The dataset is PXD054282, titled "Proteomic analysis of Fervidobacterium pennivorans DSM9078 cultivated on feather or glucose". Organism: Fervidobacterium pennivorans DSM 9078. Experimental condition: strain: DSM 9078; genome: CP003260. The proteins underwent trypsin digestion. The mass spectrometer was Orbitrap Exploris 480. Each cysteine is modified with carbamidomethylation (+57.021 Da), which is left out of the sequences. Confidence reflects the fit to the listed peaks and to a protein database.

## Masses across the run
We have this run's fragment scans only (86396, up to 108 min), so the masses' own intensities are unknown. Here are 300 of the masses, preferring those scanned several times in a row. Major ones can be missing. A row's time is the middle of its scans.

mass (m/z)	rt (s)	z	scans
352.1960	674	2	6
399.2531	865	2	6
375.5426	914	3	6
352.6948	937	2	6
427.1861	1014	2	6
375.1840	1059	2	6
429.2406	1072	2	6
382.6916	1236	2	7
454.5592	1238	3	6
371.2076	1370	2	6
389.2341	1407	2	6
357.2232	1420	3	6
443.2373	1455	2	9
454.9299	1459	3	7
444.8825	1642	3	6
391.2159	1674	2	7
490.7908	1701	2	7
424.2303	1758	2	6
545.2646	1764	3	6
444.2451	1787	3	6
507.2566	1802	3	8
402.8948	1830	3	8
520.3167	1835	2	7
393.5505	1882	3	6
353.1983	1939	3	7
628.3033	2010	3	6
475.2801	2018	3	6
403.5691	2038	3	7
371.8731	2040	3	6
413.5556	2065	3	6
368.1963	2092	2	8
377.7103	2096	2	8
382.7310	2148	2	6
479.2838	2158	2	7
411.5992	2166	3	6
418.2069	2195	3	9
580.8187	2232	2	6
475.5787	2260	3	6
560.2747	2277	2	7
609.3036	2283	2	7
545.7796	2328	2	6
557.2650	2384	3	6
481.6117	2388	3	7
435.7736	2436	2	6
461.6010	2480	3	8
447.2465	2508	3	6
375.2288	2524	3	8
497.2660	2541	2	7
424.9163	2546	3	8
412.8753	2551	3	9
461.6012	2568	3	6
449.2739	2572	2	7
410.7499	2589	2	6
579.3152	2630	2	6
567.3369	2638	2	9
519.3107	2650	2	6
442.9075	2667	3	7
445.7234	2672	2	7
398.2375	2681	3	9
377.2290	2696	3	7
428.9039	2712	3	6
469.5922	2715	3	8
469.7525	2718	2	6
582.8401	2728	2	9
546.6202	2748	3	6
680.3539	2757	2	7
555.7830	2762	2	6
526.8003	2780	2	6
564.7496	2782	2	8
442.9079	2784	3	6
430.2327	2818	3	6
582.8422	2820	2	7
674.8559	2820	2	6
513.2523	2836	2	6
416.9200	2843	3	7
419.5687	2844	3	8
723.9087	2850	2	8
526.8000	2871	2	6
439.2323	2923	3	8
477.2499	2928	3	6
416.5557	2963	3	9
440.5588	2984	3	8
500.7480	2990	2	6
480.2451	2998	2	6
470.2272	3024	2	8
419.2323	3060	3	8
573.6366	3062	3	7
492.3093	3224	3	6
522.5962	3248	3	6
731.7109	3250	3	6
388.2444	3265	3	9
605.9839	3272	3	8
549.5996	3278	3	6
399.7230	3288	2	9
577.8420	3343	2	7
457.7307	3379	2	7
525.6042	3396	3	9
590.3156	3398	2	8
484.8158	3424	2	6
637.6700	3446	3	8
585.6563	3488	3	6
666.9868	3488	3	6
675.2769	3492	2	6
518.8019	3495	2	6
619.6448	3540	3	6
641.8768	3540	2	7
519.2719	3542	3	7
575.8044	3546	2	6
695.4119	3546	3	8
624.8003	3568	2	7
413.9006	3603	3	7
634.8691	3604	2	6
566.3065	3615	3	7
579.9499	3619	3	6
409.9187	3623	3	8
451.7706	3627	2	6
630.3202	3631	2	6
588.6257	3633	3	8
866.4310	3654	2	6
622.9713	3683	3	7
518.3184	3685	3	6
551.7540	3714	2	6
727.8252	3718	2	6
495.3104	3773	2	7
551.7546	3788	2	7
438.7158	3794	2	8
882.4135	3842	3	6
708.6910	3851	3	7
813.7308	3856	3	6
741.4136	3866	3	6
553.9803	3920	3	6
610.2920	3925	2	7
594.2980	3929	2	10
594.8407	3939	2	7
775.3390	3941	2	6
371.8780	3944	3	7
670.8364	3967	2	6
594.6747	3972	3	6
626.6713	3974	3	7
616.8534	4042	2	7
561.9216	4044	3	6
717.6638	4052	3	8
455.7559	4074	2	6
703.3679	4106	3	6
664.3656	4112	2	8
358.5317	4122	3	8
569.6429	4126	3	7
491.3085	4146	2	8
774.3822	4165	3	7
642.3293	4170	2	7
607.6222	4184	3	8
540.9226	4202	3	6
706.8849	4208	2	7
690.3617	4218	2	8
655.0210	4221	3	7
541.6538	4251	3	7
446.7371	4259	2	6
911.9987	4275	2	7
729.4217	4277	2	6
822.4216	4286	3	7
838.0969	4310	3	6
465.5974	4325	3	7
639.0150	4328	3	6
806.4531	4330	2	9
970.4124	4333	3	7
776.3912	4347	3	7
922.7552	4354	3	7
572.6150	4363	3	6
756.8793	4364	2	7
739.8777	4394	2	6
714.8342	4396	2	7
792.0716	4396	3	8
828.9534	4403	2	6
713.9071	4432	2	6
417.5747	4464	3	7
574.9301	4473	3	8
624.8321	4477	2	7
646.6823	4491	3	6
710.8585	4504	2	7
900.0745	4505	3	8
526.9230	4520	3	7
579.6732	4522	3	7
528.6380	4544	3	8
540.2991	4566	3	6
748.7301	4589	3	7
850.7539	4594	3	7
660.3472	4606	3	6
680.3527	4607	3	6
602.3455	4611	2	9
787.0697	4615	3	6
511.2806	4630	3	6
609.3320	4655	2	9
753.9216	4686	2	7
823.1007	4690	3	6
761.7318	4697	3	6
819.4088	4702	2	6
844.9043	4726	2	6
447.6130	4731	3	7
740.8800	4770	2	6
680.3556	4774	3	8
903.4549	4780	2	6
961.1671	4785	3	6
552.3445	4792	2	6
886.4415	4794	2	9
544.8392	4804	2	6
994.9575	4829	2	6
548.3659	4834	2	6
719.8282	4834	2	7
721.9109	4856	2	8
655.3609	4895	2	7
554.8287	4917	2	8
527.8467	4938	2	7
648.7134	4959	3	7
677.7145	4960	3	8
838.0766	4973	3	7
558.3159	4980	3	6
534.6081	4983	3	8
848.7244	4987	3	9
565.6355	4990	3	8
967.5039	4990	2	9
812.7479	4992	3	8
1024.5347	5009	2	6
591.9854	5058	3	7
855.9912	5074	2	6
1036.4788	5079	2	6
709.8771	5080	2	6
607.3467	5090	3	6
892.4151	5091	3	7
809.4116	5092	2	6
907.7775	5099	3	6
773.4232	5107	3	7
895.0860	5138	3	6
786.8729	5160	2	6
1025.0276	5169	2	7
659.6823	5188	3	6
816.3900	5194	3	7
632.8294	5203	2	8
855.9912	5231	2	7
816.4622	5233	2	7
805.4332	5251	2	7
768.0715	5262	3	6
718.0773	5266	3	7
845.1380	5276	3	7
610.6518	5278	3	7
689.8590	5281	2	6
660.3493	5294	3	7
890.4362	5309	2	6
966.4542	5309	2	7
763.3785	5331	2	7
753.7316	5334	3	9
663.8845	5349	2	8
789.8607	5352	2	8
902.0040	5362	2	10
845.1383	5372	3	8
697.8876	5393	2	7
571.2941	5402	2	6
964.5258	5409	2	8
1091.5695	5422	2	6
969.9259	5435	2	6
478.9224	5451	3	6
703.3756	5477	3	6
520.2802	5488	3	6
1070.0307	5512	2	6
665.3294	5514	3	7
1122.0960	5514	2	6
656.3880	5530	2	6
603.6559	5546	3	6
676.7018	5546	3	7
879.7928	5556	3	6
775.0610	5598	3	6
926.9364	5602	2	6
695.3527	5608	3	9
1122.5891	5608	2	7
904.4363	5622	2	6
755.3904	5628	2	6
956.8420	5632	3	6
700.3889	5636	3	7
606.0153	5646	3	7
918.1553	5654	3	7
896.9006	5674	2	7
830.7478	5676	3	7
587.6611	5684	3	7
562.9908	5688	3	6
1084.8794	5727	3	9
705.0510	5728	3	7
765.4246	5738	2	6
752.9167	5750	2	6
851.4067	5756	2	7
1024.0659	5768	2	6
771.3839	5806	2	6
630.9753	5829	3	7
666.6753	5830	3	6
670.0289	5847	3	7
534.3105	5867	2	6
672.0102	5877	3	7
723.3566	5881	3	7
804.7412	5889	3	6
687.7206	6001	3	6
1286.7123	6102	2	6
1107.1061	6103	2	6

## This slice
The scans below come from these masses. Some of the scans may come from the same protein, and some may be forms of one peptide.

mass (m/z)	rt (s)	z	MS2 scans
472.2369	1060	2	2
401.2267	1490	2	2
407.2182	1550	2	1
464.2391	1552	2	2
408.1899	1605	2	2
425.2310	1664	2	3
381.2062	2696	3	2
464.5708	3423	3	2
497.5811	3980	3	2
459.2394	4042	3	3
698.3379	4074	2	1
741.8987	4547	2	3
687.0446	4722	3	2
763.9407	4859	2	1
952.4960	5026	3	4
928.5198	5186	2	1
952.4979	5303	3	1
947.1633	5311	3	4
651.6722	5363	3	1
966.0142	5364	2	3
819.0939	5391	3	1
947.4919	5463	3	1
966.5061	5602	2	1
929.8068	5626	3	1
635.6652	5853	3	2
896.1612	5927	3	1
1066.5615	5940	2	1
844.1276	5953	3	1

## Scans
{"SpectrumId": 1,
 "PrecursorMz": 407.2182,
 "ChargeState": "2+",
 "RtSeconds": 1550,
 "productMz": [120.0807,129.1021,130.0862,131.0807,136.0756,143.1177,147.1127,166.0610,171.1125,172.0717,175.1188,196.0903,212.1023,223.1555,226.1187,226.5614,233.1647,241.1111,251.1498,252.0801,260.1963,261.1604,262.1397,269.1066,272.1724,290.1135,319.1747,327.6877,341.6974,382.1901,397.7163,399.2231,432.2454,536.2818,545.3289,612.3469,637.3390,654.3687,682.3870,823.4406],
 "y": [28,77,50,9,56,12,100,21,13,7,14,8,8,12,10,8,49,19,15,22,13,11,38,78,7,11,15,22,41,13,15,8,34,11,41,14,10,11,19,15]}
Ions assigned: 147.1127 is y1 | 262.1397 is y2 | 432.2454 is y4 | 545.3289 is y5 | 682.3870 is y6 | 341.6974 is y6^2+ | 269.1066 is b2 | 382.1901 is b3 | 129.1021 is y1-H2O | 130.0862 is y1-NH3 | 241.1111 is a2 | 143.1177 is internal-IG-CO | 171.1125 is internal-IG | 223.1555 is internal-HI-CO | 251.1498 is internal-HI | 399.2231 is internal-IGID
Putative IDs:
  MHIGIDK (99%)

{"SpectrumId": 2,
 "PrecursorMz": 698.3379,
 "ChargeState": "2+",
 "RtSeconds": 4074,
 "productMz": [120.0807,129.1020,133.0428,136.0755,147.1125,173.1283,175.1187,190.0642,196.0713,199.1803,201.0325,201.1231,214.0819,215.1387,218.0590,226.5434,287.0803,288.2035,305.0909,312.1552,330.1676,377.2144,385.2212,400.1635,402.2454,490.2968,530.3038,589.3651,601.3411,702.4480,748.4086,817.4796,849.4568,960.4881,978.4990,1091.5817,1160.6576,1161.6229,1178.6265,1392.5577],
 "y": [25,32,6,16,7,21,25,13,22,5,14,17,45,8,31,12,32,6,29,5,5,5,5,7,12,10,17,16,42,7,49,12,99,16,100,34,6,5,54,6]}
Ions assigned: 175.1187 is y1 | 288.2035 is y2 | 402.2454 is y3 | 530.3038 is y4 | 601.3411 is y5 | 748.4086 is y6 | 849.4568 is y7 | 978.4990 is y8 | 1091.5817 is y9 | 218.0590 is b2 | 305.0909 is b3 | 385.2212 is y3-NH3 | 960.4881 is y8-H2O | 287.0803 is b3-H2O | 400.1635 is b4-H2O | 190.0642 is a2 | 173.1283 is internal-SL-CO | 201.1231 is internal-SL | 312.1552 is internal-SLE-H2O | 330.1676 is internal-SLE | 120.0807 is imm. F | 133.0428 is imm. C(cam)
Putative IDs:
  GCSLETFAQNLR (99%)

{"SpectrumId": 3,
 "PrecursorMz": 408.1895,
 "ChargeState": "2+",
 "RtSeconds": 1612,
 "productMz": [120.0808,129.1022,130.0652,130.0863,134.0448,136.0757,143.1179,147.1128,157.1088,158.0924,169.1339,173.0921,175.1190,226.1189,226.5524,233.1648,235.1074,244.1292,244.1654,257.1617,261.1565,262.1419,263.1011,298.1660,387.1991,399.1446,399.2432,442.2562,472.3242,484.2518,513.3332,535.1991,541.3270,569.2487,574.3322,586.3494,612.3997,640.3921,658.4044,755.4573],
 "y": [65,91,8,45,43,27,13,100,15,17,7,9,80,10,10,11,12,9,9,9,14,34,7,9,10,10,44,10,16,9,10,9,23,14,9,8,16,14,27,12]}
Ions assigned: 134.0448 is y1 | 399.1446 is b3 | 569.2487 is b5
Putative IDs:
  NM(ox)HIGID (45%)
  something else (55%)

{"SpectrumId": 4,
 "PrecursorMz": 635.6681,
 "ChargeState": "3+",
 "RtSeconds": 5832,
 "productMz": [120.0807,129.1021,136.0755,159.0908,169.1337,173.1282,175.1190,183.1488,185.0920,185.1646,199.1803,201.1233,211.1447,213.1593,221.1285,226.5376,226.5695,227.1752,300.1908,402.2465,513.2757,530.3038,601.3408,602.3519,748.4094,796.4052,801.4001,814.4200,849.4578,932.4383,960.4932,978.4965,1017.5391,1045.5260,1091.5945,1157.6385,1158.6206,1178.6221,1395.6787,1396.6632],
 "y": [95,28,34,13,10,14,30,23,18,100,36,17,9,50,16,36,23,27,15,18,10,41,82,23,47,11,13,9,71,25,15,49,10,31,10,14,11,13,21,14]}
Compared with scan 2, the neutral mass is about 509.32 Da heavier. The peaks in common include that scan's y1, y3, y4, y5, y6, y7, y8 and y9. Moved by the same mass: scan 2's b3 to 814.4200 (b8 here).
Ions assigned: 175.1190 is y1 | 402.2465 is y3 | 530.3038 is y4 | 601.3408 is y5 | 748.4094 is y6 | 849.4578 is y7 | 978.4965 is y8 | 1091.5945 is y9 | 1178.6221 is y10 | 1395.6787 is y12 | 213.1593 is b2 | 300.1908 is b3 | 814.4200 is b8 | 513.2757 is y4-NH3 | 960.4932 is y8-H2O | 796.4052 is b8-H2O | 185.1646 is a2 | 173.1282 is internal-IS-CO | 183.1488 is internal-PI-CO | 185.0920 is internal-SP | 201.1233 is internal-IS | 211.1447 is internal-PI | 120.0807 is imm. F
Putative IDs:
  VISPIGCSLETFAQNLR (99%)

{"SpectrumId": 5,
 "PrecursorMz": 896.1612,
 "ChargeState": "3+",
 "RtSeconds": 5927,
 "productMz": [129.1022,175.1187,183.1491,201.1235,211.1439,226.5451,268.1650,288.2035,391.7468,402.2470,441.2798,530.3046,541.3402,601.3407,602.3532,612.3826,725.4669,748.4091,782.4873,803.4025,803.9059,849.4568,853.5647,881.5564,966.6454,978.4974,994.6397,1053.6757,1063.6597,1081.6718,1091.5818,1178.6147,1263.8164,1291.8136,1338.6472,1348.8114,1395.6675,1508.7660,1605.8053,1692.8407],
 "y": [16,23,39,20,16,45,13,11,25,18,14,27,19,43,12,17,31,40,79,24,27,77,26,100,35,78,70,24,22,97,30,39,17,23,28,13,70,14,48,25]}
Against scan 4, the neutral mass is about 781.48 Da heavier. The peaks in common include scan 4's y4, y5, y6, y7, y8, y9, y10 and y12. Shifted by that mass: scan 4's b2 to 994.6397 (b10 here), b3 to 1081.6718 (b11 here).
Ions assigned: 175.1187 is y1 | 288.2035 is y2 | 402.2470 is y3 | 530.3046 is y4 | 601.3407 is y5 | 748.4091 is y6 | 849.4568 is y7 | 978.4974 is y8 | 1091.5818 is y9 | 1178.6147 is y10 | 1338.6472 is y11 | 1395.6675 is y12 | 1605.8053 is y14 | 803.4025 is y14^2+ | 1692.8407 is y15 | 612.3826 is b6 | 725.4669 is b7 | 782.4873 is b8 | 391.7468 is b8^2+ | 881.5564 is b9 | 441.2798 is b9^2+ | 994.6397 is b10 | 1081.6718 is b11 | 541.3402 is b11^2+ | 1291.8136 is b13 | 1063.6597 is b11-H2O | 853.5647 is a9 | 966.6454 is a10 | 1053.6757 is a11 | 1263.8164 is a13 | 183.1491 is internal-PI-CO | 201.1235 is internal-VT | 211.1439 is internal-PI | 268.1650 is internal-PIG | 803.9059 is y14^2+ iso1
Putative IDs:
  RVVVTGIGVISPIGCSLETFAQNLR (99%)

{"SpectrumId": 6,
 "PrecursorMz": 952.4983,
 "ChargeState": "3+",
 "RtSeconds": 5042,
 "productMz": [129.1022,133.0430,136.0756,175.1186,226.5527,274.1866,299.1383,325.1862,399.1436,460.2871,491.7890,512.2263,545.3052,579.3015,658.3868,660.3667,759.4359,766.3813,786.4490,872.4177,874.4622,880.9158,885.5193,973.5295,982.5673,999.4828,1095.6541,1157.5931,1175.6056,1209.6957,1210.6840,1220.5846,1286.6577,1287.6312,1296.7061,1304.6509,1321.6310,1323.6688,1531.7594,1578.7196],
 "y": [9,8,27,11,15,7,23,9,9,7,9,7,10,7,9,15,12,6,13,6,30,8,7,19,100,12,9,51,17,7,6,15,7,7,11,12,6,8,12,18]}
Ions assigned: 175.1186 is y1 | 274.1866 is y2 | 545.3052 is y5 | 658.3868 is y6 | 786.4490 is y7 | 885.5193 is y8 | 982.5673 is y9 | 491.7890 is y9^2+ | 1095.6541 is y10 | 1209.6957 is y11 | 1296.7061 is y12 | 399.1436 is b3 | 512.2263 is b4 | 880.9158 is b16^2+ | 325.1862 is internal-NLP
Putative IDs:
  NM(ox)HIGIDKITSFDASNLPVQIAAEVR (90%)

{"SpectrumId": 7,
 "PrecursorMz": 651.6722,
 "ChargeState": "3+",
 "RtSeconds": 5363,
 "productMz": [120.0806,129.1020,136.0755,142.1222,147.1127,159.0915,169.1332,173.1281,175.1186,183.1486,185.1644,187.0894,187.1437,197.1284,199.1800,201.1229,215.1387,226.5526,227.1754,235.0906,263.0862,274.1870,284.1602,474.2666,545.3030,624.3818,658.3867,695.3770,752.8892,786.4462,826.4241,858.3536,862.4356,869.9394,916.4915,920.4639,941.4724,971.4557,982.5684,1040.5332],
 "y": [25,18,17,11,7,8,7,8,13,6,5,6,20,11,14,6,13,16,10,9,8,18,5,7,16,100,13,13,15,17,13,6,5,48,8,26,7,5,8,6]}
Against scan 6, this peptide measures about 902.48 Da lighter. Shared peaks include scan 6's y1, y2, y5, y6, y7 and y9.
Ions assigned: 175.1186 is y1 | 274.1870 is y2 | 474.2666 is y4 | 545.3030 is y5 | 658.3867 is y6 | 786.4462 is y7 | 982.5684 is y9 | 752.8892 is y14^2+ | 826.4241 is y15^2+ | 869.9394 is y16^2+ | 920.4639 is y17^2+ | 215.1387 is b2 | 858.3536 is b8 | 197.1284 is b2-H2O | 284.1602 is b3-H2O | 187.1437 is a2 | 120.0806 is imm. F
Putative IDs:
  ITSFDASNLPVQIAAEVR with a sodium ion in place of a proton (+21.982 Da) (unlocalised) (90%)

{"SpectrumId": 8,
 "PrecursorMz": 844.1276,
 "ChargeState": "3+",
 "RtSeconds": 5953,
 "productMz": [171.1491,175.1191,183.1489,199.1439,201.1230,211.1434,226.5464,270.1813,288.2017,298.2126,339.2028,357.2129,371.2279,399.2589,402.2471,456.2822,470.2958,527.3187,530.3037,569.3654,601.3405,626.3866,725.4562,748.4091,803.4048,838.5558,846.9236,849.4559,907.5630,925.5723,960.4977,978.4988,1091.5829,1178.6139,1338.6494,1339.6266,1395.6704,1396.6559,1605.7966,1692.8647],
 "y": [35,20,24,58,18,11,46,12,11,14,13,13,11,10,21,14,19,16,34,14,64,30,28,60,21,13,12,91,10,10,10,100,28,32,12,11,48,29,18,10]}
Relative to scan 5, the neutral mass is about 156.10 Da lighter. The peaks in common include that scan's y7, y8, y9, y10, y11, y12, y14 and y14^2+. Shifted by that mass: scan 5's b6 to 456.2822 (b5 here), b7 to 569.3654 (b6 here), b8 to 626.3866 (b7 here), b9 to 725.4562 (b8 here), b11 to 925.5723 (b10 here).
Ions assigned: 175.1191 is y1 | 288.2017 is y2 | 402.2471 is y3 | 530.3037 is y4 | 601.3405 is y5 | 748.4091 is y6 | 849.4559 is y7 | 978.4988 is y8 | 1091.5829 is y9 | 1178.6139 is y10 | 1338.6494 is y11 | 1395.6704 is y12 | 1605.7966 is y14 | 803.4048 is y14^2+ | 846.9236 is y15^2+ | 199.1439 is b2 | 298.2126 is b3 | 399.2589 is b4 | 456.2822 is b5 | 569.3654 is b6 | 626.3866 is b7 | 725.4562 is b8 | 925.5723 is b10 | 960.4977 is y8-H2O | 907.5630 is b10-H2O | 171.1491 is a2 | 183.1489 is internal-PI-CO | 201.1230 is internal-VT | 211.1434 is internal-PI | 270.1813 is internal-IGV | 357.2129 is internal-VVTG | 371.2279 is internal-VTGI
Putative IDs:
  VVVTGIGVISPIGCSLETFAQNLR (99%)

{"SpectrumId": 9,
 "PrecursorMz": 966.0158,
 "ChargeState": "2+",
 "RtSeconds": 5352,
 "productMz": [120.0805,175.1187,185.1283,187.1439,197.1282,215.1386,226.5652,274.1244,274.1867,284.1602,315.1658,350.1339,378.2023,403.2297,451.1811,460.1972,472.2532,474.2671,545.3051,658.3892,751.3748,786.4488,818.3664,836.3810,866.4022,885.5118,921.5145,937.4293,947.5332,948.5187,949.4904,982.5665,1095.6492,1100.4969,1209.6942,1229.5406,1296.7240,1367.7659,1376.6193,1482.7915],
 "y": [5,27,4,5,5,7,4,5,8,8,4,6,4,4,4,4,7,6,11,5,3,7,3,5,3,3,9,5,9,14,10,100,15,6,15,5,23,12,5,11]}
Relative to scan 7, the neutral mass is about 21.98 Da lighter. Recurring here: that scan's b2, y1, y2, y4, y5, y6, y7 and y9. Shifted by that mass: that scan's b8 to 836.3810.
Ions assigned: 175.1187 is y1 | 274.1867 is y2 | 403.2297 is y3 | 474.2671 is y4 | 545.3051 is y5 | 658.3892 is y6 | 786.4488 is y7 | 885.5118 is y8 | 982.5665 is y9 | 1095.6492 is y10 | 1209.6942 is y11 | 1296.7240 is y12 | 1367.7659 is y13 | 1482.7915 is y14 | 215.1386 is b2 | 836.3810 is b8 | 197.1282 is b2-H2O | 284.1602 is b3-H2O | 818.3664 is b8-H2O | 187.1439 is a2 | 185.1283 is internal-IA | 315.1658 is internal-SNL | 350.1339 is internal-SFD | 451.1811 is internal-TSFD | 120.0805 is imm. F
Putative IDs:
  ITSFDASNLPVQIAAEVR (99%)

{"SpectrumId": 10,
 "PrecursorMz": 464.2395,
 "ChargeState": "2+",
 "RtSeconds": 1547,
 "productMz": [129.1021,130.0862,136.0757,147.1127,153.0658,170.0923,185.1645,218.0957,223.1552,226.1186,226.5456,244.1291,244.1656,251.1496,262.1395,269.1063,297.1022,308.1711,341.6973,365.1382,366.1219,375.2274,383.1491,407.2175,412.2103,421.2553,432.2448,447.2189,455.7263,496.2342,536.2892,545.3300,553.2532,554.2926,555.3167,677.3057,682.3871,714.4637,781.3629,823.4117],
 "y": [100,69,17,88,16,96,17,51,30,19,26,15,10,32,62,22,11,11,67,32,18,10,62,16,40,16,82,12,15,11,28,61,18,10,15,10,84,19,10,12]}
Compared with scan 1, the neutral mass is about 114.04 Da heavier. Shared peaks include scan 1's y1, y2, y4, y5, y6 and y6^2+. Shifted by that mass: scan 1's b2 to 383.1491 (b3 here), b3 to 496.2342 (b4 here).
Ions assigned: 147.1127 is y1 | 262.1395 is y2 | 375.2274 is y3 | 432.2448 is y4 | 545.3300 is y5 | 682.3871 is y6 | 341.6973 is y6^2+ | 407.2175 is y7^2+ | 383.1491 is b3 | 496.2342 is b4 | 553.2532 is b5 | 781.3629 is b7 | 129.1021 is y1-H2O | 130.0862 is y1-NH3 | 244.1291 is y2-H2O | 365.1382 is b3-H2O | 366.1219 is b3-NH3 | 218.0957 is a2 | 455.7263 is parent-NH3^2+ | 223.1552 is internal-HI-CO | 251.1496 is internal-HI | 269.1063 is internal-MH | 308.1711 is internal-HIG | 421.2553 is internal-HIGI
Putative IDs:
  NMHIGIDK (99%)

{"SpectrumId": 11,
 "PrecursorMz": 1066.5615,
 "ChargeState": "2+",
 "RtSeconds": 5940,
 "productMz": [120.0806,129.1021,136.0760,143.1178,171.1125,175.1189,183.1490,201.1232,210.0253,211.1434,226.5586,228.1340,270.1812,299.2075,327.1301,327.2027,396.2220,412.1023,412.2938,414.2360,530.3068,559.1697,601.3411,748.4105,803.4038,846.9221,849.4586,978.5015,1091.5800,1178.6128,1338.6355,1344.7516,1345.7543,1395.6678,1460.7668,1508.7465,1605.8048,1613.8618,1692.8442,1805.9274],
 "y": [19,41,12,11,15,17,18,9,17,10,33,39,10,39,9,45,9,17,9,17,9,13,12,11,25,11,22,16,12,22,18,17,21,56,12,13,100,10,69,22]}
Compared with scan 4, the neutral mass is about 227.13 Da heavier. The peaks in common include that scan's y4, y5, y6, y7, y8, y9, y10 and y12.
Ions assigned: 175.1189 is y1 | 530.3068 is y4 | 601.3411 is y5 | 748.4105 is y6 | 849.4586 is y7 | 978.5015 is y8 | 1091.5800 is y9 | 1178.6128 is y10 | 1338.6355 is y11 | 1395.6678 is y12 | 1508.7465 is y13 | 1605.8048 is y14 | 803.4038 is y14^2+ | 1692.8442 is y15 | 846.9221 is y15^2+ | 1805.9274 is y16 | 171.1125 is b2 | 228.1340 is b3 | 327.2027 is b4 | 143.1178 is a2 | 299.2075 is a4 | 183.1490 is internal-PI-CO | 201.1232 is internal-IS | 211.1434 is internal-PI | 270.1812 is internal-IGV | 120.0806 is imm. F
Putative IDs:
  GIGVISPIGCSLETFAQNLR (99%)

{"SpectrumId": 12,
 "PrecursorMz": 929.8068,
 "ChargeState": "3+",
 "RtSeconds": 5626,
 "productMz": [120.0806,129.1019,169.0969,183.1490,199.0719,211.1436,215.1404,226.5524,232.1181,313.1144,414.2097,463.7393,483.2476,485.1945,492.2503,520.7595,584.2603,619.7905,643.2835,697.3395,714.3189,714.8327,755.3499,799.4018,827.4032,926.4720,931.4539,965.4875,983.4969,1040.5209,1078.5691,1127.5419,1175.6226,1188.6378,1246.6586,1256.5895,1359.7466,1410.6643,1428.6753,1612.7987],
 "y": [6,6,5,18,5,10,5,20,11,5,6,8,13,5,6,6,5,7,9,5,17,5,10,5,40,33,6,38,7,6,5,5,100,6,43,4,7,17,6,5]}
Ions assigned: 755.3499 is y7 | 965.4875 is y9 | 483.2476 is y9^2+ | 1078.5691 is y10 | 1175.6226 is y11 | 1246.6586 is y12 | 1359.7466 is y13 | 643.2835 is b6 | 714.3189 is b7 | 827.4032 is b8 | 414.2097 is b8^2+ | 926.4720 is b9 | 463.7393 is b9^2+ | 983.4969 is b10 | 492.2503 is b10^2+ | 1040.5209 is b11 | 520.7595 is b11^2+ | 1127.5419 is b12 | 1256.5895 is b13 | 1428.6753 is b15 | 1612.7987 is b17 | 619.7905 is b13-H2O^2+ | 1410.6643 is b15-H2O | 169.0969 is internal-AP | 183.1490 is internal-PL-CO | 211.1436 is internal-PL | 215.1404 is internal-TI | 120.0806 is imm. F
Putative IDs:
  HGYADVAIVGGSEATIAPLPISGFASMR (50%)
  HGYADVAIVGGSEATIAPLPIAGFASM(ox)R (40%)

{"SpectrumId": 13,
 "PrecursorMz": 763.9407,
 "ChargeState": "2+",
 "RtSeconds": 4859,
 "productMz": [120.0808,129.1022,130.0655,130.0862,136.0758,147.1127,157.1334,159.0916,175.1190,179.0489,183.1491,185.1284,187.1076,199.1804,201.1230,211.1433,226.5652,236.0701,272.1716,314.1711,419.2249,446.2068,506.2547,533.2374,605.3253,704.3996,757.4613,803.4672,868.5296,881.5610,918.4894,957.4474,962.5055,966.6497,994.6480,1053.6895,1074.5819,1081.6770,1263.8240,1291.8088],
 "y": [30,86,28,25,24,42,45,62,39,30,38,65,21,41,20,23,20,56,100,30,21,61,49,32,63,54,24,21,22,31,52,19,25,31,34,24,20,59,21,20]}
Relative to scan 5, this peptide measures about 1159.59 Da lighter. Recurring here: scan 5's b9, b10, b11 and b13. Shifted by that mass: that scan's y11 to 179.0489 (y1 here), y12 to 236.0701 (y2 here), y14 to 446.2068 (y4 here), y15 to 533.2374 (y5 here).
Ions assigned: 179.0489 is y1 | 236.0701 is y2 | 446.2068 is y4 | 533.2374 is y5 | 881.5610 is b9 | 994.6480 is b10 | 1081.6770 is b11 | 1291.8088 is b13 | 966.6497 is a10 | 1263.8240 is a13
Putative IDs:
  RVVVTGIGVISPIGC (80%)
  something else (20%)

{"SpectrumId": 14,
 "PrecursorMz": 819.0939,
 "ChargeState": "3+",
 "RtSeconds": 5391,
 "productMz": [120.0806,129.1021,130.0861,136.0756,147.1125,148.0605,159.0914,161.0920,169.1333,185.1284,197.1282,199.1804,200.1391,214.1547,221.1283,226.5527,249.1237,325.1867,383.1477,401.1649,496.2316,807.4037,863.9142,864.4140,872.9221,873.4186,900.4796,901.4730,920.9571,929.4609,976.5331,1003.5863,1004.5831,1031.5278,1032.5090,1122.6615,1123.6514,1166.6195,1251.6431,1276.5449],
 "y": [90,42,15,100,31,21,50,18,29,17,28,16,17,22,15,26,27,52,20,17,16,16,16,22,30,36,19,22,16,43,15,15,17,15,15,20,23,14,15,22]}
Ions assigned: 161.0920 is y2 | 383.1477 is b3 | 496.2316 is b4 | 872.9221 is b16^2+ | 929.4609 is b17^2+ | 863.9142 is b16-H2O^2+ | 864.4140 is b16-NH3^2+ | 920.9571 is b17-NH3^2+ | 325.1867 is internal-NLP | 120.0806 is imm. F | 873.4186 is b16^2+ iso1
Putative IDs:
  NMHIGIDKITSFDASNLPVQIAA (60%)
  something else (40%)

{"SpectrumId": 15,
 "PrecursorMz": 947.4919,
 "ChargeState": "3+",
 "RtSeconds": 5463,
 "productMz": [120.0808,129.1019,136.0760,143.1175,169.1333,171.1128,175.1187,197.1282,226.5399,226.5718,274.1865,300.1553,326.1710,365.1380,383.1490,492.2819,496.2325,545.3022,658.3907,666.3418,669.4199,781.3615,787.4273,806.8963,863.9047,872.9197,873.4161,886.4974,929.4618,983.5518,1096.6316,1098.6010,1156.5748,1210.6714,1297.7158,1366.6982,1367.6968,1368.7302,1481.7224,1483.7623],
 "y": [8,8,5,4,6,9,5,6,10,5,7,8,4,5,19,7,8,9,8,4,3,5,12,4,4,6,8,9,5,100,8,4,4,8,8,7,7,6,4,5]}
Against scan 6, this peptide measures about 15.02 Da lighter. Shared peaks include that scan's y1, y2, y5 and y6.
Ions assigned: 175.1187 is y1 | 274.1865 is y2 | 545.3022 is y5 | 658.3907 is y6 | 787.4273 is y7 | 886.4974 is y8 | 983.5518 is y9 | 492.2819 is y9^2+ | 1096.6316 is y10 | 1210.6714 is y11 | 1297.7158 is y12 | 1368.7302 is y13 | 1483.7623 is y14 | 383.1490 is b3 | 496.2325 is b4 | 666.3418 is b6 | 781.3615 is b7 | 872.9197 is b16^2+ | 929.4618 is b17^2+ | 365.1380 is b3-H2O | 806.8963 is b15-H2O^2+ | 863.9047 is b16-H2O^2+ | 143.1175 is internal-IG-CO | 169.1333 is internal-PV-CO | 171.1128 is internal-IG | 197.1282 is internal-PV | 300.1553 is internal-AEV | 326.1710 is internal-PVQ(deam) | 120.0808 is imm. F | 873.4161 is b16^2+ iso1
Putative IDs:
  NMHIGIDKITSFDASNLPVQ(deam)IAAEVR (99%)

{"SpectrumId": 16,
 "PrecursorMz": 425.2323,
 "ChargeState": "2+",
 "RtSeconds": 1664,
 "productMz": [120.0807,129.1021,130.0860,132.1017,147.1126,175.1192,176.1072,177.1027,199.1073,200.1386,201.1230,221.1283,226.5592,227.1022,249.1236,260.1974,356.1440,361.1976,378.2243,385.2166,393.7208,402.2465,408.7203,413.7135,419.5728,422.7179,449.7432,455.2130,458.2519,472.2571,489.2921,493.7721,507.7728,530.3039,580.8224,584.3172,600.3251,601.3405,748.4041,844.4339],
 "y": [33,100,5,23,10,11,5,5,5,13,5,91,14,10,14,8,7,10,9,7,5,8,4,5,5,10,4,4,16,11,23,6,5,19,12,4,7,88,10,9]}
Compared with scan 2, the neutral mass is about 546.21 Da lighter. The peaks in common include scan 2's y1, y3, y4, y5 and y6.
Ions assigned: 175.1192 is y1 | 402.2465 is y3 | 530.3039 is y4 | 601.3405 is y5 | 748.4041 is y6 | 249.1236 is b2 | 385.2166 is y3-NH3 | 584.3172 is y5-NH3 | 221.1283 is a2 | 120.0807 is imm. F
Putative IDs:
  TFAQNLR (99%)

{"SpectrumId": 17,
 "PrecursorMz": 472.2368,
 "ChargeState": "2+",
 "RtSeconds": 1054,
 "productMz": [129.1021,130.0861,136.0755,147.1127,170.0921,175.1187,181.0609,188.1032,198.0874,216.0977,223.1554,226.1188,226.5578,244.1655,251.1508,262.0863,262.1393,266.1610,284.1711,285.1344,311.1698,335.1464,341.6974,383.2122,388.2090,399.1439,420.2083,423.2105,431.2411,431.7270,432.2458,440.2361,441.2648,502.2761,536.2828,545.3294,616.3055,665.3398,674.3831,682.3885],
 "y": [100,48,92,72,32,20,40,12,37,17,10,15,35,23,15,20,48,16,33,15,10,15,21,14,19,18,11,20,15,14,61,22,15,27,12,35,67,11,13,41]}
Relative to scan 10, the neutral mass is about 15.99 Da heavier. Recurring here: that scan's y1, y2, y4, y5, y6 and y6^2+. Moved by the same mass: that scan's b3 to 399.1439.
Ions assigned: 147.1127 is y1 | 262.1393 is y2 | 432.2458 is y4 | 545.3294 is y5 | 682.3885 is y6 | 341.6974 is y6^2+ | 262.0863 is b2 | 399.1439 is b3 | 129.1021 is y1-H2O | 130.0861 is y1-NH3 | 198.0874 is b2-CH4SO | 335.1464 is b3-CH4SO | 440.2361 is parent-CH4SO^2+
Putative IDs:
  NM(ox)HIGIDK (99%)

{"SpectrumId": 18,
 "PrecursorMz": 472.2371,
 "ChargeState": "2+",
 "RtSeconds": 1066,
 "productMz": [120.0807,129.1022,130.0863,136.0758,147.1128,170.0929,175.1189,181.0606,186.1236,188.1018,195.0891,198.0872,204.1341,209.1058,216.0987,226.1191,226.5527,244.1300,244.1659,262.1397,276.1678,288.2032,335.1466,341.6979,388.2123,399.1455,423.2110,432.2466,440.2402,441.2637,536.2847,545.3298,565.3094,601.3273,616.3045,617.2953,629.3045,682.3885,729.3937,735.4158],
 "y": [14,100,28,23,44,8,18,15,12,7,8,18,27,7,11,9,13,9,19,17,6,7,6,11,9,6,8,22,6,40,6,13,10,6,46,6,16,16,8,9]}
The same precursor as scan 17 and at about the same time. The peaks in common include that scan's b3, y1, y2, y4, y5, y6 and y6^2+.
Ions assigned: 147.1128 is y1 | 262.1397 is y2 | 432.2466 is y4 | 545.3298 is y5 | 682.3885 is y6 | 341.6979 is y6^2+ | 399.1455 is b3 | 129.1022 is y1-H2O | 130.0863 is y1-NH3 | 244.1300 is y2-H2O | 198.0872 is b2-CH4SO | 335.1466 is b3-CH4SO | 440.2402 is parent-CH4SO^2+
Putative IDs:
  NM(ox)HIGIDK (99%)

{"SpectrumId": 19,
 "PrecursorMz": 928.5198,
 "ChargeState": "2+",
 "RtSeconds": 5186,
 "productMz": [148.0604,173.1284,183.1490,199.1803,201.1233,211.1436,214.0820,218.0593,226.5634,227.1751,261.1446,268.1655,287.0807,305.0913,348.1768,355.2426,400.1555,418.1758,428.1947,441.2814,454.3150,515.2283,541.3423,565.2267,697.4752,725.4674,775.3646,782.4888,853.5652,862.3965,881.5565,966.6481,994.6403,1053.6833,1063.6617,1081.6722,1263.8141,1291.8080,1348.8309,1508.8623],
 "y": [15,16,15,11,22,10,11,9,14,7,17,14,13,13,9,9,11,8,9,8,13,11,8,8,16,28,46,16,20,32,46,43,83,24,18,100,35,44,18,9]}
Compared with scan 5, the neutral mass is about 830.44 Da lighter. Recurring here: scan 5's b7, b8, b9, b9^2+, b10, b11, b11^2+ and b13. Shifted by that mass: scan 5's y8 to 148.0604 (y1 here), y9 to 261.1446 (y2 here), y10 to 348.1768 (y3 here), y12 to 565.2267 (y5 here), y14 to 775.3646 (y7 here).
Ions assigned: 148.0604 is y1 | 261.1446 is y2 | 348.1768 is y3 | 565.2267 is y5 | 775.3646 is y7 | 862.3965 is y8 | 355.2426 is b3 | 454.3150 is b4 | 725.4674 is b7 | 782.4888 is b8 | 881.5565 is b9 | 441.2814 is b9^2+ | 994.6403 is b10 | 1081.6722 is b11 | 541.3423 is b11^2+ | 1291.8080 is b13 | 1348.8309 is b14 | 1508.8623 is b15 | 1063.6617 is b11-H2O | 697.4752 is a7 | 853.5652 is a9 | 966.6481 is a10 | 1053.6833 is a11 | 1263.8141 is a13 | 173.1284 is internal-VT-CO | 183.1490 is internal-PI-CO | 201.1233 is internal-VT | 211.1436 is internal-PI | 218.0593 is internal-GC | 268.1655 is internal-PIG | 287.0807 is internal-GCS-H2O | 305.0913 is internal-GCS | 418.1758 is internal-IGCS | 428.1947 is internal-PIGC | 515.2283 is internal-PIGCS
Putative IDs:
  RVVVTGIGVISPIGCSLE (99%)

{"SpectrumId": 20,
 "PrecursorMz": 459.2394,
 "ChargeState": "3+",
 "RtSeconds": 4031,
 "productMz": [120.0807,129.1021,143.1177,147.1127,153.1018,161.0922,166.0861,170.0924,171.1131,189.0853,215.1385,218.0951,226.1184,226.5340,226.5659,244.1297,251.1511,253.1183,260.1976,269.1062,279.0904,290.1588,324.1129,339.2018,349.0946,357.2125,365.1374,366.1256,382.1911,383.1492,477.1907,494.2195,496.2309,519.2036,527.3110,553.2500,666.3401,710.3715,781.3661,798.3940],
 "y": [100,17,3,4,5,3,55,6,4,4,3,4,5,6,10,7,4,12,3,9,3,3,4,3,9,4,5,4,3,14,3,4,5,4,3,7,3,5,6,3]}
Compared with scan 10, the neutral mass is about 448.23 Da heavier. Recurring here: that scan's b3, b4, b5 and b7. Shifted by that mass: that scan's y2 to 710.3715 (y6 here).
Ions assigned: 166.0861 is y1 | 253.1183 is y2 | 710.3715 is y6 | 383.1492 is b3 | 496.2309 is b4 | 553.2500 is b5 | 666.3401 is b6 | 781.3661 is b7 | 365.1374 is b3-H2O | 366.1256 is b3-NH3 | 218.0951 is a2 | 143.1177 is internal-IG-CO | 161.0922 is internal-TS-CO | 171.1131 is internal-IG | 189.0853 is internal-TS | 215.1385 is internal-IT | 244.1297 is internal-DK | 251.1511 is internal-HI | 269.1062 is internal-MH | 357.2125 is internal-IDK | 382.1911 is internal-MHI | 120.0807 is imm. F
Putative IDs:
  NMHIGIDKITSF (99%)

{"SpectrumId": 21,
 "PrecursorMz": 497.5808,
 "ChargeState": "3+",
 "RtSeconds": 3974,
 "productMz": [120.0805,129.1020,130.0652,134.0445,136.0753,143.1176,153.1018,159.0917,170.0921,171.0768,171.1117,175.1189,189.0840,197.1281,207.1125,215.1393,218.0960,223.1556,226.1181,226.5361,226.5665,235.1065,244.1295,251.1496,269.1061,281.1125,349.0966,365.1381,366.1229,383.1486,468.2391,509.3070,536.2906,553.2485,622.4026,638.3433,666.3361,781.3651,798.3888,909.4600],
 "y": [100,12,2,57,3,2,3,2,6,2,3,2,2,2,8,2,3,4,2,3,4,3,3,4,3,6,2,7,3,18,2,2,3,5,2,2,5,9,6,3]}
Against scan 20, the neutral mass is about 115.02 Da heavier. Recurring here: scan 20's b3, b5, b6 and b7. Shifted by that mass: scan 20's y1 to 281.1125 (y2 here).
Ions assigned: 134.0445 is y1 | 281.1125 is y2 | 383.1486 is b3 | 553.2485 is b5 | 666.3361 is b6 | 781.3651 is b7 | 909.4600 is b8 | 365.1381 is b3-H2O | 366.1229 is b3-NH3 | 218.0960 is a2 | 638.3433 is a6 | 143.1176 is internal-IG-CO | 171.1117 is internal-IG | 197.1281 is internal-IT-H2O | 207.1125 is internal-SF-CO | 215.1393 is internal-IT | 223.1556 is internal-HI-CO | 235.1065 is internal-SF | 244.1295 is internal-DK | 251.1496 is internal-HI | 269.1061 is internal-MH | 120.0805 is imm. F
Putative IDs:
  NMHIGIDKITSFD (99%)

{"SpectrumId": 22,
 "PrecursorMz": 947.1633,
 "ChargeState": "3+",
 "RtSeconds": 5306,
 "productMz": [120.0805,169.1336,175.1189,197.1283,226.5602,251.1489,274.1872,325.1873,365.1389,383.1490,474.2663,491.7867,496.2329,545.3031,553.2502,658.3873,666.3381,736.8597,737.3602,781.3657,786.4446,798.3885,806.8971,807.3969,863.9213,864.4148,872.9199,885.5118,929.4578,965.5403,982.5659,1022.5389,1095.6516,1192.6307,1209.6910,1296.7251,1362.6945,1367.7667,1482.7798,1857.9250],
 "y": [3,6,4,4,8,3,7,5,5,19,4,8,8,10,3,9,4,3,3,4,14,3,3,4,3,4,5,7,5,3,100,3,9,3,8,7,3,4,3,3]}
Relative to scan 15, the neutral mass is about 0.99 Da lighter. The peaks in common include scan 15's b6, b7, b16^2+, b17^2+, y1, y2, y5 and y6. Moved by the same mass, divided by the ion's charge: scan 15's y7 to 786.4446, y8 to 885.5118, y9 to 982.5659, y9^2+ to 491.7867, y10 to 1095.6516.
Ions assigned: 175.1189 is y1 | 274.1872 is y2 | 474.2663 is y4 | 545.3031 is y5 | 658.3873 is y6 | 786.4446 is y7 | 885.5118 is y8 | 982.5659 is y9 | 491.7867 is y9^2+ | 1095.6516 is y10 | 1209.6910 is y11 | 1296.7251 is y12 | 1367.7667 is y13 | 1482.7798 is y14 | 383.1490 is b3 | 496.2329 is b4 | 553.2502 is b5 | 666.3381 is b6 | 781.3657 is b7 | 1022.5389 is b9 | 736.8597 is b13^2+ | 872.9199 is b16^2+ | 1857.9250 is b17 | 929.4578 is b17^2+ | 965.5403 is y9-NH3 | 365.1389 is b3-H2O | 806.8971 is b15-H2O^2+ | 863.9213 is b16-H2O^2+ | 169.1336 is internal-PV-CO | 197.1283 is internal-PV | 251.1489 is internal-HI | 325.1873 is internal-NLP | 120.0805 is imm. F | 737.3602 is b13^2+ iso1 | 807.3969 is b15-H2O^2+ iso1
Putative IDs:
  NMHIGIDKITSFDASNLPVQIAAEVR (99%)

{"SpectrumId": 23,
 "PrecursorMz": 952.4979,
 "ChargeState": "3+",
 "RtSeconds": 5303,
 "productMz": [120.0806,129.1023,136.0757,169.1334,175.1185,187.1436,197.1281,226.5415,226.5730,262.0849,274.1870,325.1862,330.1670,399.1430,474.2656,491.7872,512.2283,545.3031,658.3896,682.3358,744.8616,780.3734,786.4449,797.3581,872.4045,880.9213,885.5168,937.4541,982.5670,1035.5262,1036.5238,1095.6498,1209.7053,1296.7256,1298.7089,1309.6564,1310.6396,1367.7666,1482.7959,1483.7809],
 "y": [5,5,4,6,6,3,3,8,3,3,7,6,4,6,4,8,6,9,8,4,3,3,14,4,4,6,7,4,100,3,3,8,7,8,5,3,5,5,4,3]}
Same precursor as scan 6, but 4 min later. Shared peaks include scan 6's y6, y7, y8, y9, y9^2+, y10, y11 and y12.
Ions assigned: 175.1185 is y1 | 274.1870 is y2 | 474.2656 is y4 | 545.3031 is y5 | 658.3896 is y6 | 786.4449 is y7 | 885.5168 is y8 | 982.5670 is y9 | 491.7872 is y9^2+ | 1095.6498 is y10 | 1209.7053 is y11 | 1296.7256 is y12 | 1367.7666 is y13 | 1482.7959 is y14 | 262.0849 is b2 | 399.1430 is b3 | 512.2283 is b4 | 682.3358 is b6 | 797.3581 is b7 | 744.8616 is b13^2+ | 780.3734 is b14^2+ | 880.9213 is b16^2+ | 937.4541 is b17^2+ | 1035.5262 is b19^2+ | 872.4045 is b16-NH3^2+ | 169.1334 is internal-PV-CO | 197.1281 is internal-PV | 325.1862 is internal-NLP | 120.0806 is imm. F
Putative IDs:
  NM(ox)HIGIDKITSFDASNLPVQIAAEVR (99%)

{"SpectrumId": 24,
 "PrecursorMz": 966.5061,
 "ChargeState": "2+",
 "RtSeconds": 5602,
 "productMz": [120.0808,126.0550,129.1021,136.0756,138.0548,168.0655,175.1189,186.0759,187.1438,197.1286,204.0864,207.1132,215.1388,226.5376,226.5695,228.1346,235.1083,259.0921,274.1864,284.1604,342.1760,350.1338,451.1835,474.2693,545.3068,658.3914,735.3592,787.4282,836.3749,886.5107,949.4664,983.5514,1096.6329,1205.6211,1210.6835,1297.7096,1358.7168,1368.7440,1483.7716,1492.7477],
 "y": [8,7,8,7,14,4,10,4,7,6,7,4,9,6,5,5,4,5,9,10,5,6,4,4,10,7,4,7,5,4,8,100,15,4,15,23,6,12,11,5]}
Against scan 9, this peptide measures about 0.98 Da heavier. The peaks in common include scan 9's b2, b8, y1, y2, y4, y5 and y6. Shifted by that mass: scan 9's y7 to 787.4282, y8 to 886.5107, y9 to 983.5514, y10 to 1096.6329, y11 to 1210.6835.
Ions assigned: 175.1189 is y1 | 274.1864 is y2 | 474.2693 is y4 | 545.3068 is y5 | 658.3914 is y6 | 787.4282 is y7 | 886.5107 is y8 | 983.5514 is y9 | 1096.6329 is y10 | 1210.6835 is y11 | 1297.7096 is y12 | 1368.7440 is y13 | 1483.7716 is y14 | 215.1388 is b2 | 836.3749 is b8 | 949.4664 is b9 | 197.1286 is b2-H2O | 284.1604 is b3-H2O | 187.1438 is a2 | 207.1132 is internal-SF-CO | 228.1346 is internal-NL | 235.1083 is internal-SF | 350.1338 is internal-SFD | 451.1835 is internal-TSFD | 120.0808 is imm. F
Putative IDs:
  ITSFDASNLPVQ(deam)IAAEVR (99%)

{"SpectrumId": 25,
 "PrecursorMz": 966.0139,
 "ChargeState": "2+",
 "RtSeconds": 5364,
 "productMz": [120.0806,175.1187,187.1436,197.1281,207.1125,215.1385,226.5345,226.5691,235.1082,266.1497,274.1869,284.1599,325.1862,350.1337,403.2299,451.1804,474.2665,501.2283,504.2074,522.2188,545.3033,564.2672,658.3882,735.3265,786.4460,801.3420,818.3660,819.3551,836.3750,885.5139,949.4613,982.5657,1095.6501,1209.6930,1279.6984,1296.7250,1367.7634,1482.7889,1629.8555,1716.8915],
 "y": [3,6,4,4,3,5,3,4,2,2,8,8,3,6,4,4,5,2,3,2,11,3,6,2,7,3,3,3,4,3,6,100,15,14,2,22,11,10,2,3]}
Same precursor as scan 9 and at about the same time. Recurring here: that scan's y7, y8, y9, y10, y11, y12, y13 and y14.
Ions assigned: 175.1187 is y1 | 274.1869 is y2 | 403.2299 is y3 | 474.2665 is y4 | 545.3033 is y5 | 658.3882 is y6 | 786.4460 is y7 | 885.5139 is y8 | 982.5657 is y9 | 1095.6501 is y10 | 1209.6930 is y11 | 1296.7250 is y12 | 1367.7634 is y13 | 1482.7889 is y14 | 1629.8555 is y15 | 1716.8915 is y16 | 215.1385 is b2 | 564.2672 is b5 | 836.3750 is b8 | 949.4613 is b9 | 1279.6984 is y12-NH3 | 197.1281 is b2-H2O | 284.1599 is b3-H2O | 818.3660 is b8-H2O | 819.3551 is b8-NH3 | 187.1436 is a2 | 207.1125 is internal-SF-CO | 235.1082 is internal-SF | 325.1862 is internal-NLP | 350.1337 is internal-SFD | 451.1804 is internal-TSFD | 120.0806 is imm. F
Putative IDs:
  ITSFDASNLPVQIAAEVR (99%)

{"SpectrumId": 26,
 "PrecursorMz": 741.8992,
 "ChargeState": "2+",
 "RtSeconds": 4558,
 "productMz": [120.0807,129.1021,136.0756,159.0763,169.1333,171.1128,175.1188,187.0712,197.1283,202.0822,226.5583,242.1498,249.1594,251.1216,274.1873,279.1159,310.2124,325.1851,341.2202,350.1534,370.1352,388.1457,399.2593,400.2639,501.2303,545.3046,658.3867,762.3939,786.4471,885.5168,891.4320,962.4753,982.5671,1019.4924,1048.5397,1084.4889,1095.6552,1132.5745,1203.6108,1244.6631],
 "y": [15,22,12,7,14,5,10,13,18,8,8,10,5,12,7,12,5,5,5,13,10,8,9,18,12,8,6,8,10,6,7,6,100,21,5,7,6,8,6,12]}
Compared with scan 25, this peptide measures about 448.23 Da lighter. The peaks in common include that scan's y1, y2, y5, y6, y7, y8, y9 and y10. Moved by the same mass: scan 25's b8 to 388.1457 (b4 here), b9 to 501.2303 (b5 here).
Ions assigned: 175.1188 is y1 | 274.1873 is y2 | 545.3046 is y5 | 658.3867 is y6 | 786.4471 is y7 | 885.5168 is y8 | 982.5671 is y9 | 1095.6552 is y10 | 187.0712 is b2 | 388.1457 is b4 | 501.2303 is b5 | 370.1352 is b4-H2O | 159.0763 is a2 | 169.1333 is internal-PV-CO | 197.1283 is internal-PV | 202.0822 is internal-SN | 242.1498 is internal-QI | 310.2124 is internal-LPV | 325.1851 is internal-NLP | 341.2202 is internal-VQI
Putative IDs:
  DASNLPVQIAAEVR (99%)

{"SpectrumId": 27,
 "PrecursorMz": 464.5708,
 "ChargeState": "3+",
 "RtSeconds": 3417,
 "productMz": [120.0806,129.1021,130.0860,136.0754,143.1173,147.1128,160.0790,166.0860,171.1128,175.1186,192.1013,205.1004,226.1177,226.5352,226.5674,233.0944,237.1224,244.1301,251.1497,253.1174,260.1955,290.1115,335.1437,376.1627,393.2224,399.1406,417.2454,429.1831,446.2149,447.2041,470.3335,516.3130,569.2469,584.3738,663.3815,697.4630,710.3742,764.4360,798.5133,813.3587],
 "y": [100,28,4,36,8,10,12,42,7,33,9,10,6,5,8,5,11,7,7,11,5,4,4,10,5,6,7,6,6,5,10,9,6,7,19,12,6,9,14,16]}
Against scan 20, the neutral mass is about 15.99 Da heavier. The peaks in common include scan 20's y1, y2 and y6. Moved by the same mass: that scan's b3 to 399.1406, b5 to 569.2469.
Ions assigned: 166.0860 is y1 | 253.1174 is y2 | 710.3742 is y6 | 399.1406 is b3 | 569.2469 is b5 | 335.1437 is b3-CH4SO | 120.0806 is imm. F
Putative IDs:
  NM(ox)HIGIDKITSF (65%)
  NMH(ox)IGIDKITSF (5%)
  something else (30%)
The doubt is over which residue is modified.

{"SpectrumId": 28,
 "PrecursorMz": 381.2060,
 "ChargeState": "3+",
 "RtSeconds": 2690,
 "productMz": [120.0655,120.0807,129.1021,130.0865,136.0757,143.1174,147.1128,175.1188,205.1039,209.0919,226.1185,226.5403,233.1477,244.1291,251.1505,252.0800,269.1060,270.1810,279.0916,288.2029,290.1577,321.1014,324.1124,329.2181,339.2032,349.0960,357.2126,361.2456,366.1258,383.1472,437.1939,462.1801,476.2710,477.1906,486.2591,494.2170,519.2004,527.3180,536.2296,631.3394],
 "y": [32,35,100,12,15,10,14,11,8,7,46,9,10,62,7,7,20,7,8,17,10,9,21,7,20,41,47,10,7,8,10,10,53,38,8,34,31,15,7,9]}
Against scan 10, this peptide measures about 214.13 Da heavier. The peaks in common include that scan's b3. Shifted by that mass: scan 10's y1 to 361.2456 (y3 here), y2 to 476.2710 (y4 here).
Ions assigned: 120.0655 is y1 | 233.1477 is y2 | 361.2456 is y3 | 476.2710 is y4 | 383.1472 is b3 | 366.1258 is b3-NH3 | 536.2296 is b5-NH3
Putative IDs:
  NMHIGIDKIT (99%)

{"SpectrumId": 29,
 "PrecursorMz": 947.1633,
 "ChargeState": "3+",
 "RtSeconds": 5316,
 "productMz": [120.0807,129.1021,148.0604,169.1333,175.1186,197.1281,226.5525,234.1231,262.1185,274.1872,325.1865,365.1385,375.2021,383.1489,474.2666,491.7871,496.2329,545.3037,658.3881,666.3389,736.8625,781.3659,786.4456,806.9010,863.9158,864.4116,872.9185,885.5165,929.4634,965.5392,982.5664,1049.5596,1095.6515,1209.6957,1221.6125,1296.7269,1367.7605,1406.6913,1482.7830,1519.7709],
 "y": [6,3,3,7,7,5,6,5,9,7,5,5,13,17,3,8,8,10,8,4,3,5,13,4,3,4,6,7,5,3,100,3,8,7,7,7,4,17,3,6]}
Same precursor as scan 22 and at about the same time. Recurring here: that scan's y8, y9, y9^2+, y10, y11, y12, y13 and y14.
Ions assigned: 175.1186 is y1 | 274.1872 is y2 | 474.2666 is y4 | 545.3037 is y5 | 658.3881 is y6 | 786.4456 is y7 | 885.5165 is y8 | 982.5664 is y9 | 491.7871 is y9^2+ | 1095.6515 is y10 | 1209.6957 is y11 | 1296.7269 is y12 | 1367.7605 is y13 | 1482.7830 is y14 | 383.1489 is b3 | 496.2329 is b4 | 666.3389 is b6 | 781.3659 is b7 | 736.8625 is b13^2+ | 872.9185 is b16^2+ | 929.4634 is b17^2+ | 965.5392 is y9-NH3 | 365.1385 is b3-H2O | 863.9158 is b16-H2O^2+ | 864.4116 is b16-NH3^2+ | 169.1333 is internal-PV-CO | 197.1281 is internal-PV | 325.1865 is internal-NLP | 120.0807 is imm. F
Putative IDs:
  NMHIGIDKITSFDASNLPVQIAAEVR (99%)

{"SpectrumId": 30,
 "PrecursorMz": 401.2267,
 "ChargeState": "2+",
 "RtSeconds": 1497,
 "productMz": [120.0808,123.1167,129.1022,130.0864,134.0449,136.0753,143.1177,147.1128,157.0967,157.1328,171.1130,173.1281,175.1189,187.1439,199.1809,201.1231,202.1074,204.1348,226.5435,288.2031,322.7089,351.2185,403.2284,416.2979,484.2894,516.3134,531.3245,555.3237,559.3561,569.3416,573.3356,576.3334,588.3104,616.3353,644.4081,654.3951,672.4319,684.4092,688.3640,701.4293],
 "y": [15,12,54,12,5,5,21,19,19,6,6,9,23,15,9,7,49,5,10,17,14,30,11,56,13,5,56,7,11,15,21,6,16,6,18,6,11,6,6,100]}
Ions assigned: 175.1189 is y1 | 288.2031 is y2 | 516.3134 is y4 | 573.3356 is y5 | 555.3237 is y5-H2O | 201.1231 is a2
Putative IDs:
  VEGVEIR (70%)
  something else (30%)

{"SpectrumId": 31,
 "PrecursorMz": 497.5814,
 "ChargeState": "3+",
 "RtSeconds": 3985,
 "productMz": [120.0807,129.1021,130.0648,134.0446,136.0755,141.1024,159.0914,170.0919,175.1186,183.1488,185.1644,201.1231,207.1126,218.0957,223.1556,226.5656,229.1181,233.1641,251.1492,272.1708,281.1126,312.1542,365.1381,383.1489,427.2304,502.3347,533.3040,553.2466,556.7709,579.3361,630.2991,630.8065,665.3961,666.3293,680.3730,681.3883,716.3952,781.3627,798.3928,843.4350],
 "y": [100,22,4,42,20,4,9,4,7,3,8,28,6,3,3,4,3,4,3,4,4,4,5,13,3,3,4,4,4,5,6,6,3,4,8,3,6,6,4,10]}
The same precursor as scan 21 and at about the same time. Shared peaks include scan 21's b3, b5, b6, b7, y1 and y2.
Ions assigned: 134.0446 is y1 | 281.1126 is y2 | 383.1489 is b3 | 553.2466 is b5 | 666.3293 is b6 | 781.3627 is b7 | 365.1381 is b3-H2O | 218.0957 is a2 | 201.1231 is internal-ID-CO | 223.1556 is internal-HI-CO | 229.1181 is internal-ID | 251.1492 is internal-HI | 120.0807 is imm. F
Putative IDs:
  NMHIGIDKITSFD (99%)

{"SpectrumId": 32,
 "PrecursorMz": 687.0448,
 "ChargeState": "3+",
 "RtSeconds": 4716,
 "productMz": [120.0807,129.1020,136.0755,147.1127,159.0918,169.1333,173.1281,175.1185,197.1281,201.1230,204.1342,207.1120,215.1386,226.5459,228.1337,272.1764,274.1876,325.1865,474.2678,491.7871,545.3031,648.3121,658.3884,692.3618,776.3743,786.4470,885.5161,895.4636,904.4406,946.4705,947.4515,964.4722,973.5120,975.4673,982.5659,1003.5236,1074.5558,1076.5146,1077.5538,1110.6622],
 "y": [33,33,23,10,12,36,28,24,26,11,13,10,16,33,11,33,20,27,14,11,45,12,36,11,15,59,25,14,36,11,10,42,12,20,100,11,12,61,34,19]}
Relative to scan 9, this peptide measures about 128.10 Da heavier. Shared peaks include that scan's y1, y2, y4, y5, y6, y7, y8 and y9. Shifted by that mass: that scan's b8 to 964.4722 (b9 here).
Ions assigned: 175.1185 is y1 | 274.1876 is y2 | 474.2678 is y4 | 545.3031 is y5 | 658.3884 is y6 | 786.4470 is y7 | 885.5161 is y8 | 982.5659 is y9 | 491.7871 is y9^2+ | 692.3618 is b6 | 964.4722 is b9 | 1077.5538 is b10 | 946.4705 is b9-H2O | 947.4515 is b9-NH3 | 169.1333 is internal-PV-CO | 197.1281 is internal-PV | 215.1386 is internal-IT | 228.1337 is internal-NL | 325.1865 is internal-NLP | 120.0807 is imm. F
Putative IDs:
  KITSFDASNLPVQIAAEVR (99%)

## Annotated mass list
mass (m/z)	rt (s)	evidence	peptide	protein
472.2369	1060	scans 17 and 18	NM(ox)HIGIDK	3-oxoacyl-[acyl-carrier-protein] synthase 2 (H9UBW0)
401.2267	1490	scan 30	VEGVEIR (uncertain)	a variant or close relative of 3-oxoacyl-[acyl-carrier-protein] synthase 2 (H9UBW0), if the peptide is right
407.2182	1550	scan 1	MHIGIDK	3-oxoacyl-[acyl-carrier-protein] synthase 2 (H9UBW0)
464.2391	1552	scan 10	NMHIGIDK	3-oxoacyl-[acyl-carrier-protein] synthase 2 (H9UBW0)
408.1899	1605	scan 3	NM(ox)HIGID (only a guess)	3-oxoacyl-[acyl-carrier-protein] synthase 2 (H9UBW0), if the peptide is right
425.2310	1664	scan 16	TFAQNLR	3-oxoacyl-[acyl-carrier-protein] synthase 2 (H9UBW0)
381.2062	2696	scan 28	NMHIGIDKIT	3-oxoacyl-[acyl-carrier-protein] synthase 2 (H9UBW0)
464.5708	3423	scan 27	NM(ox)HIGIDKITSF (uncertain)	3-oxoacyl-[acyl-carrier-protein] synthase 2 (H9UBW0), if the peptide is right
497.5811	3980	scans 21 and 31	NMHIGIDKITSFD	3-oxoacyl-[acyl-carrier-protein] synthase 2 (H9UBW0)
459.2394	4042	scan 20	NMHIGIDKITSF	3-oxoacyl-[acyl-carrier-protein] synthase 2 (H9UBW0)
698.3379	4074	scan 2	GCSLETFAQNLR	3-oxoacyl-[acyl-carrier-protein] synthase 2 (H9UBW0)
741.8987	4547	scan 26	DASNLPVQIAAEVR	3-oxoacyl-[acyl-carrier-protein] synthase 2 (H9UBW0)
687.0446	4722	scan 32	KITSFDASNLPVQIAAEVR	3-oxoacyl-[acyl-carrier-protein] synthase 2 (H9UBW0)
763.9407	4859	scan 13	RVVVTGIGVISPIGC (uncertain)	3-oxoacyl-[acyl-carrier-protein] synthase 2 (H9UBW0), if the peptide is right
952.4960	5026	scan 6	NM(ox)HIGIDKITSFDASNLPVQIAAEVR	3-oxoacyl-[acyl-carrier-protein] synthase 2 (H9UBW0)
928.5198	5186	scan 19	RVVVTGIGVISPIGCSLE	3-oxoacyl-[acyl-carrier-protein] synthase 2 (H9UBW0)
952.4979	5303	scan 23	NM(ox)HIGIDKITSFDASNLPVQIAAEVR	3-oxoacyl-[acyl-carrier-protein] synthase 2 (H9UBW0)
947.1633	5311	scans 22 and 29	NMHIGIDKITSFDASNLPVQIAAEVR	3-oxoacyl-[acyl-carrier-protein] synthase 2 (H9UBW0)
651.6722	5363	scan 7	ITSFDASNLPVQIAAEVR with a sodium ion in place of a proton (+21.982 Da); the site is not settled	3-oxoacyl-[acyl-carrier-protein] synthase 2 (H9UBW0)
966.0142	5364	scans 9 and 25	ITSFDASNLPVQIAAEVR	3-oxoacyl-[acyl-carrier-protein] synthase 2 (H9UBW0)
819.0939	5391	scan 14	NMHIGIDKITSFDASNLPVQIAA (uncertain)	3-oxoacyl-[acyl-carrier-protein] synthase 2 (H9UBW0), if the peptide is right
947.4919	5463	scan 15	NMHIGIDKITSFDASNLPVQ(deam)IAAEVR	3-oxoacyl-[acyl-carrier-protein] synthase 2 (H9UBW0)
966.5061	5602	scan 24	ITSFDASNLPVQ(deam)IAAEVR	3-oxoacyl-[acyl-carrier-protein] synthase 2 (H9UBW0)
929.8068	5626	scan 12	HGYADVAIVGGSEATIAPLPISGFASMR (only a guess)	-
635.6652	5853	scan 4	VISPIGCSLETFAQNLR	3-oxoacyl-[acyl-carrier-protein] synthase 2 (H9UBW0)
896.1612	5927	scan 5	RVVVTGIGVISPIGCSLETFAQNLR	3-oxoacyl-[acyl-carrier-protein] synthase 2 (H9UBW0)
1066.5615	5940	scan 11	GIGVISPIGCSLETFAQNLR	3-oxoacyl-[acyl-carrier-protein] synthase 2 (H9UBW0)
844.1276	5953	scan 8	VVVTGIGVISPIGCSLETFAQNLR	3-oxoacyl-[acyl-carrier-protein] synthase 2 (H9UBW0)

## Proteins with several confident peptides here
- Scans 1, 2, 4, 5, 6, 7, 8, 9, 10, 11, 15, 16, 17, 18, 19, 20, 21, 22, 23, 24, 25, 26, 28, 29, 31 and 32: 16 peptides of 3-oxoacyl-[acyl-carrier-protein] synthase 2 (Ferpe_0891, H9UBW0). These scans cover residues 4-54 of its 411 residues. Scans 3, 13, 14, 27 and 30 may belong here too.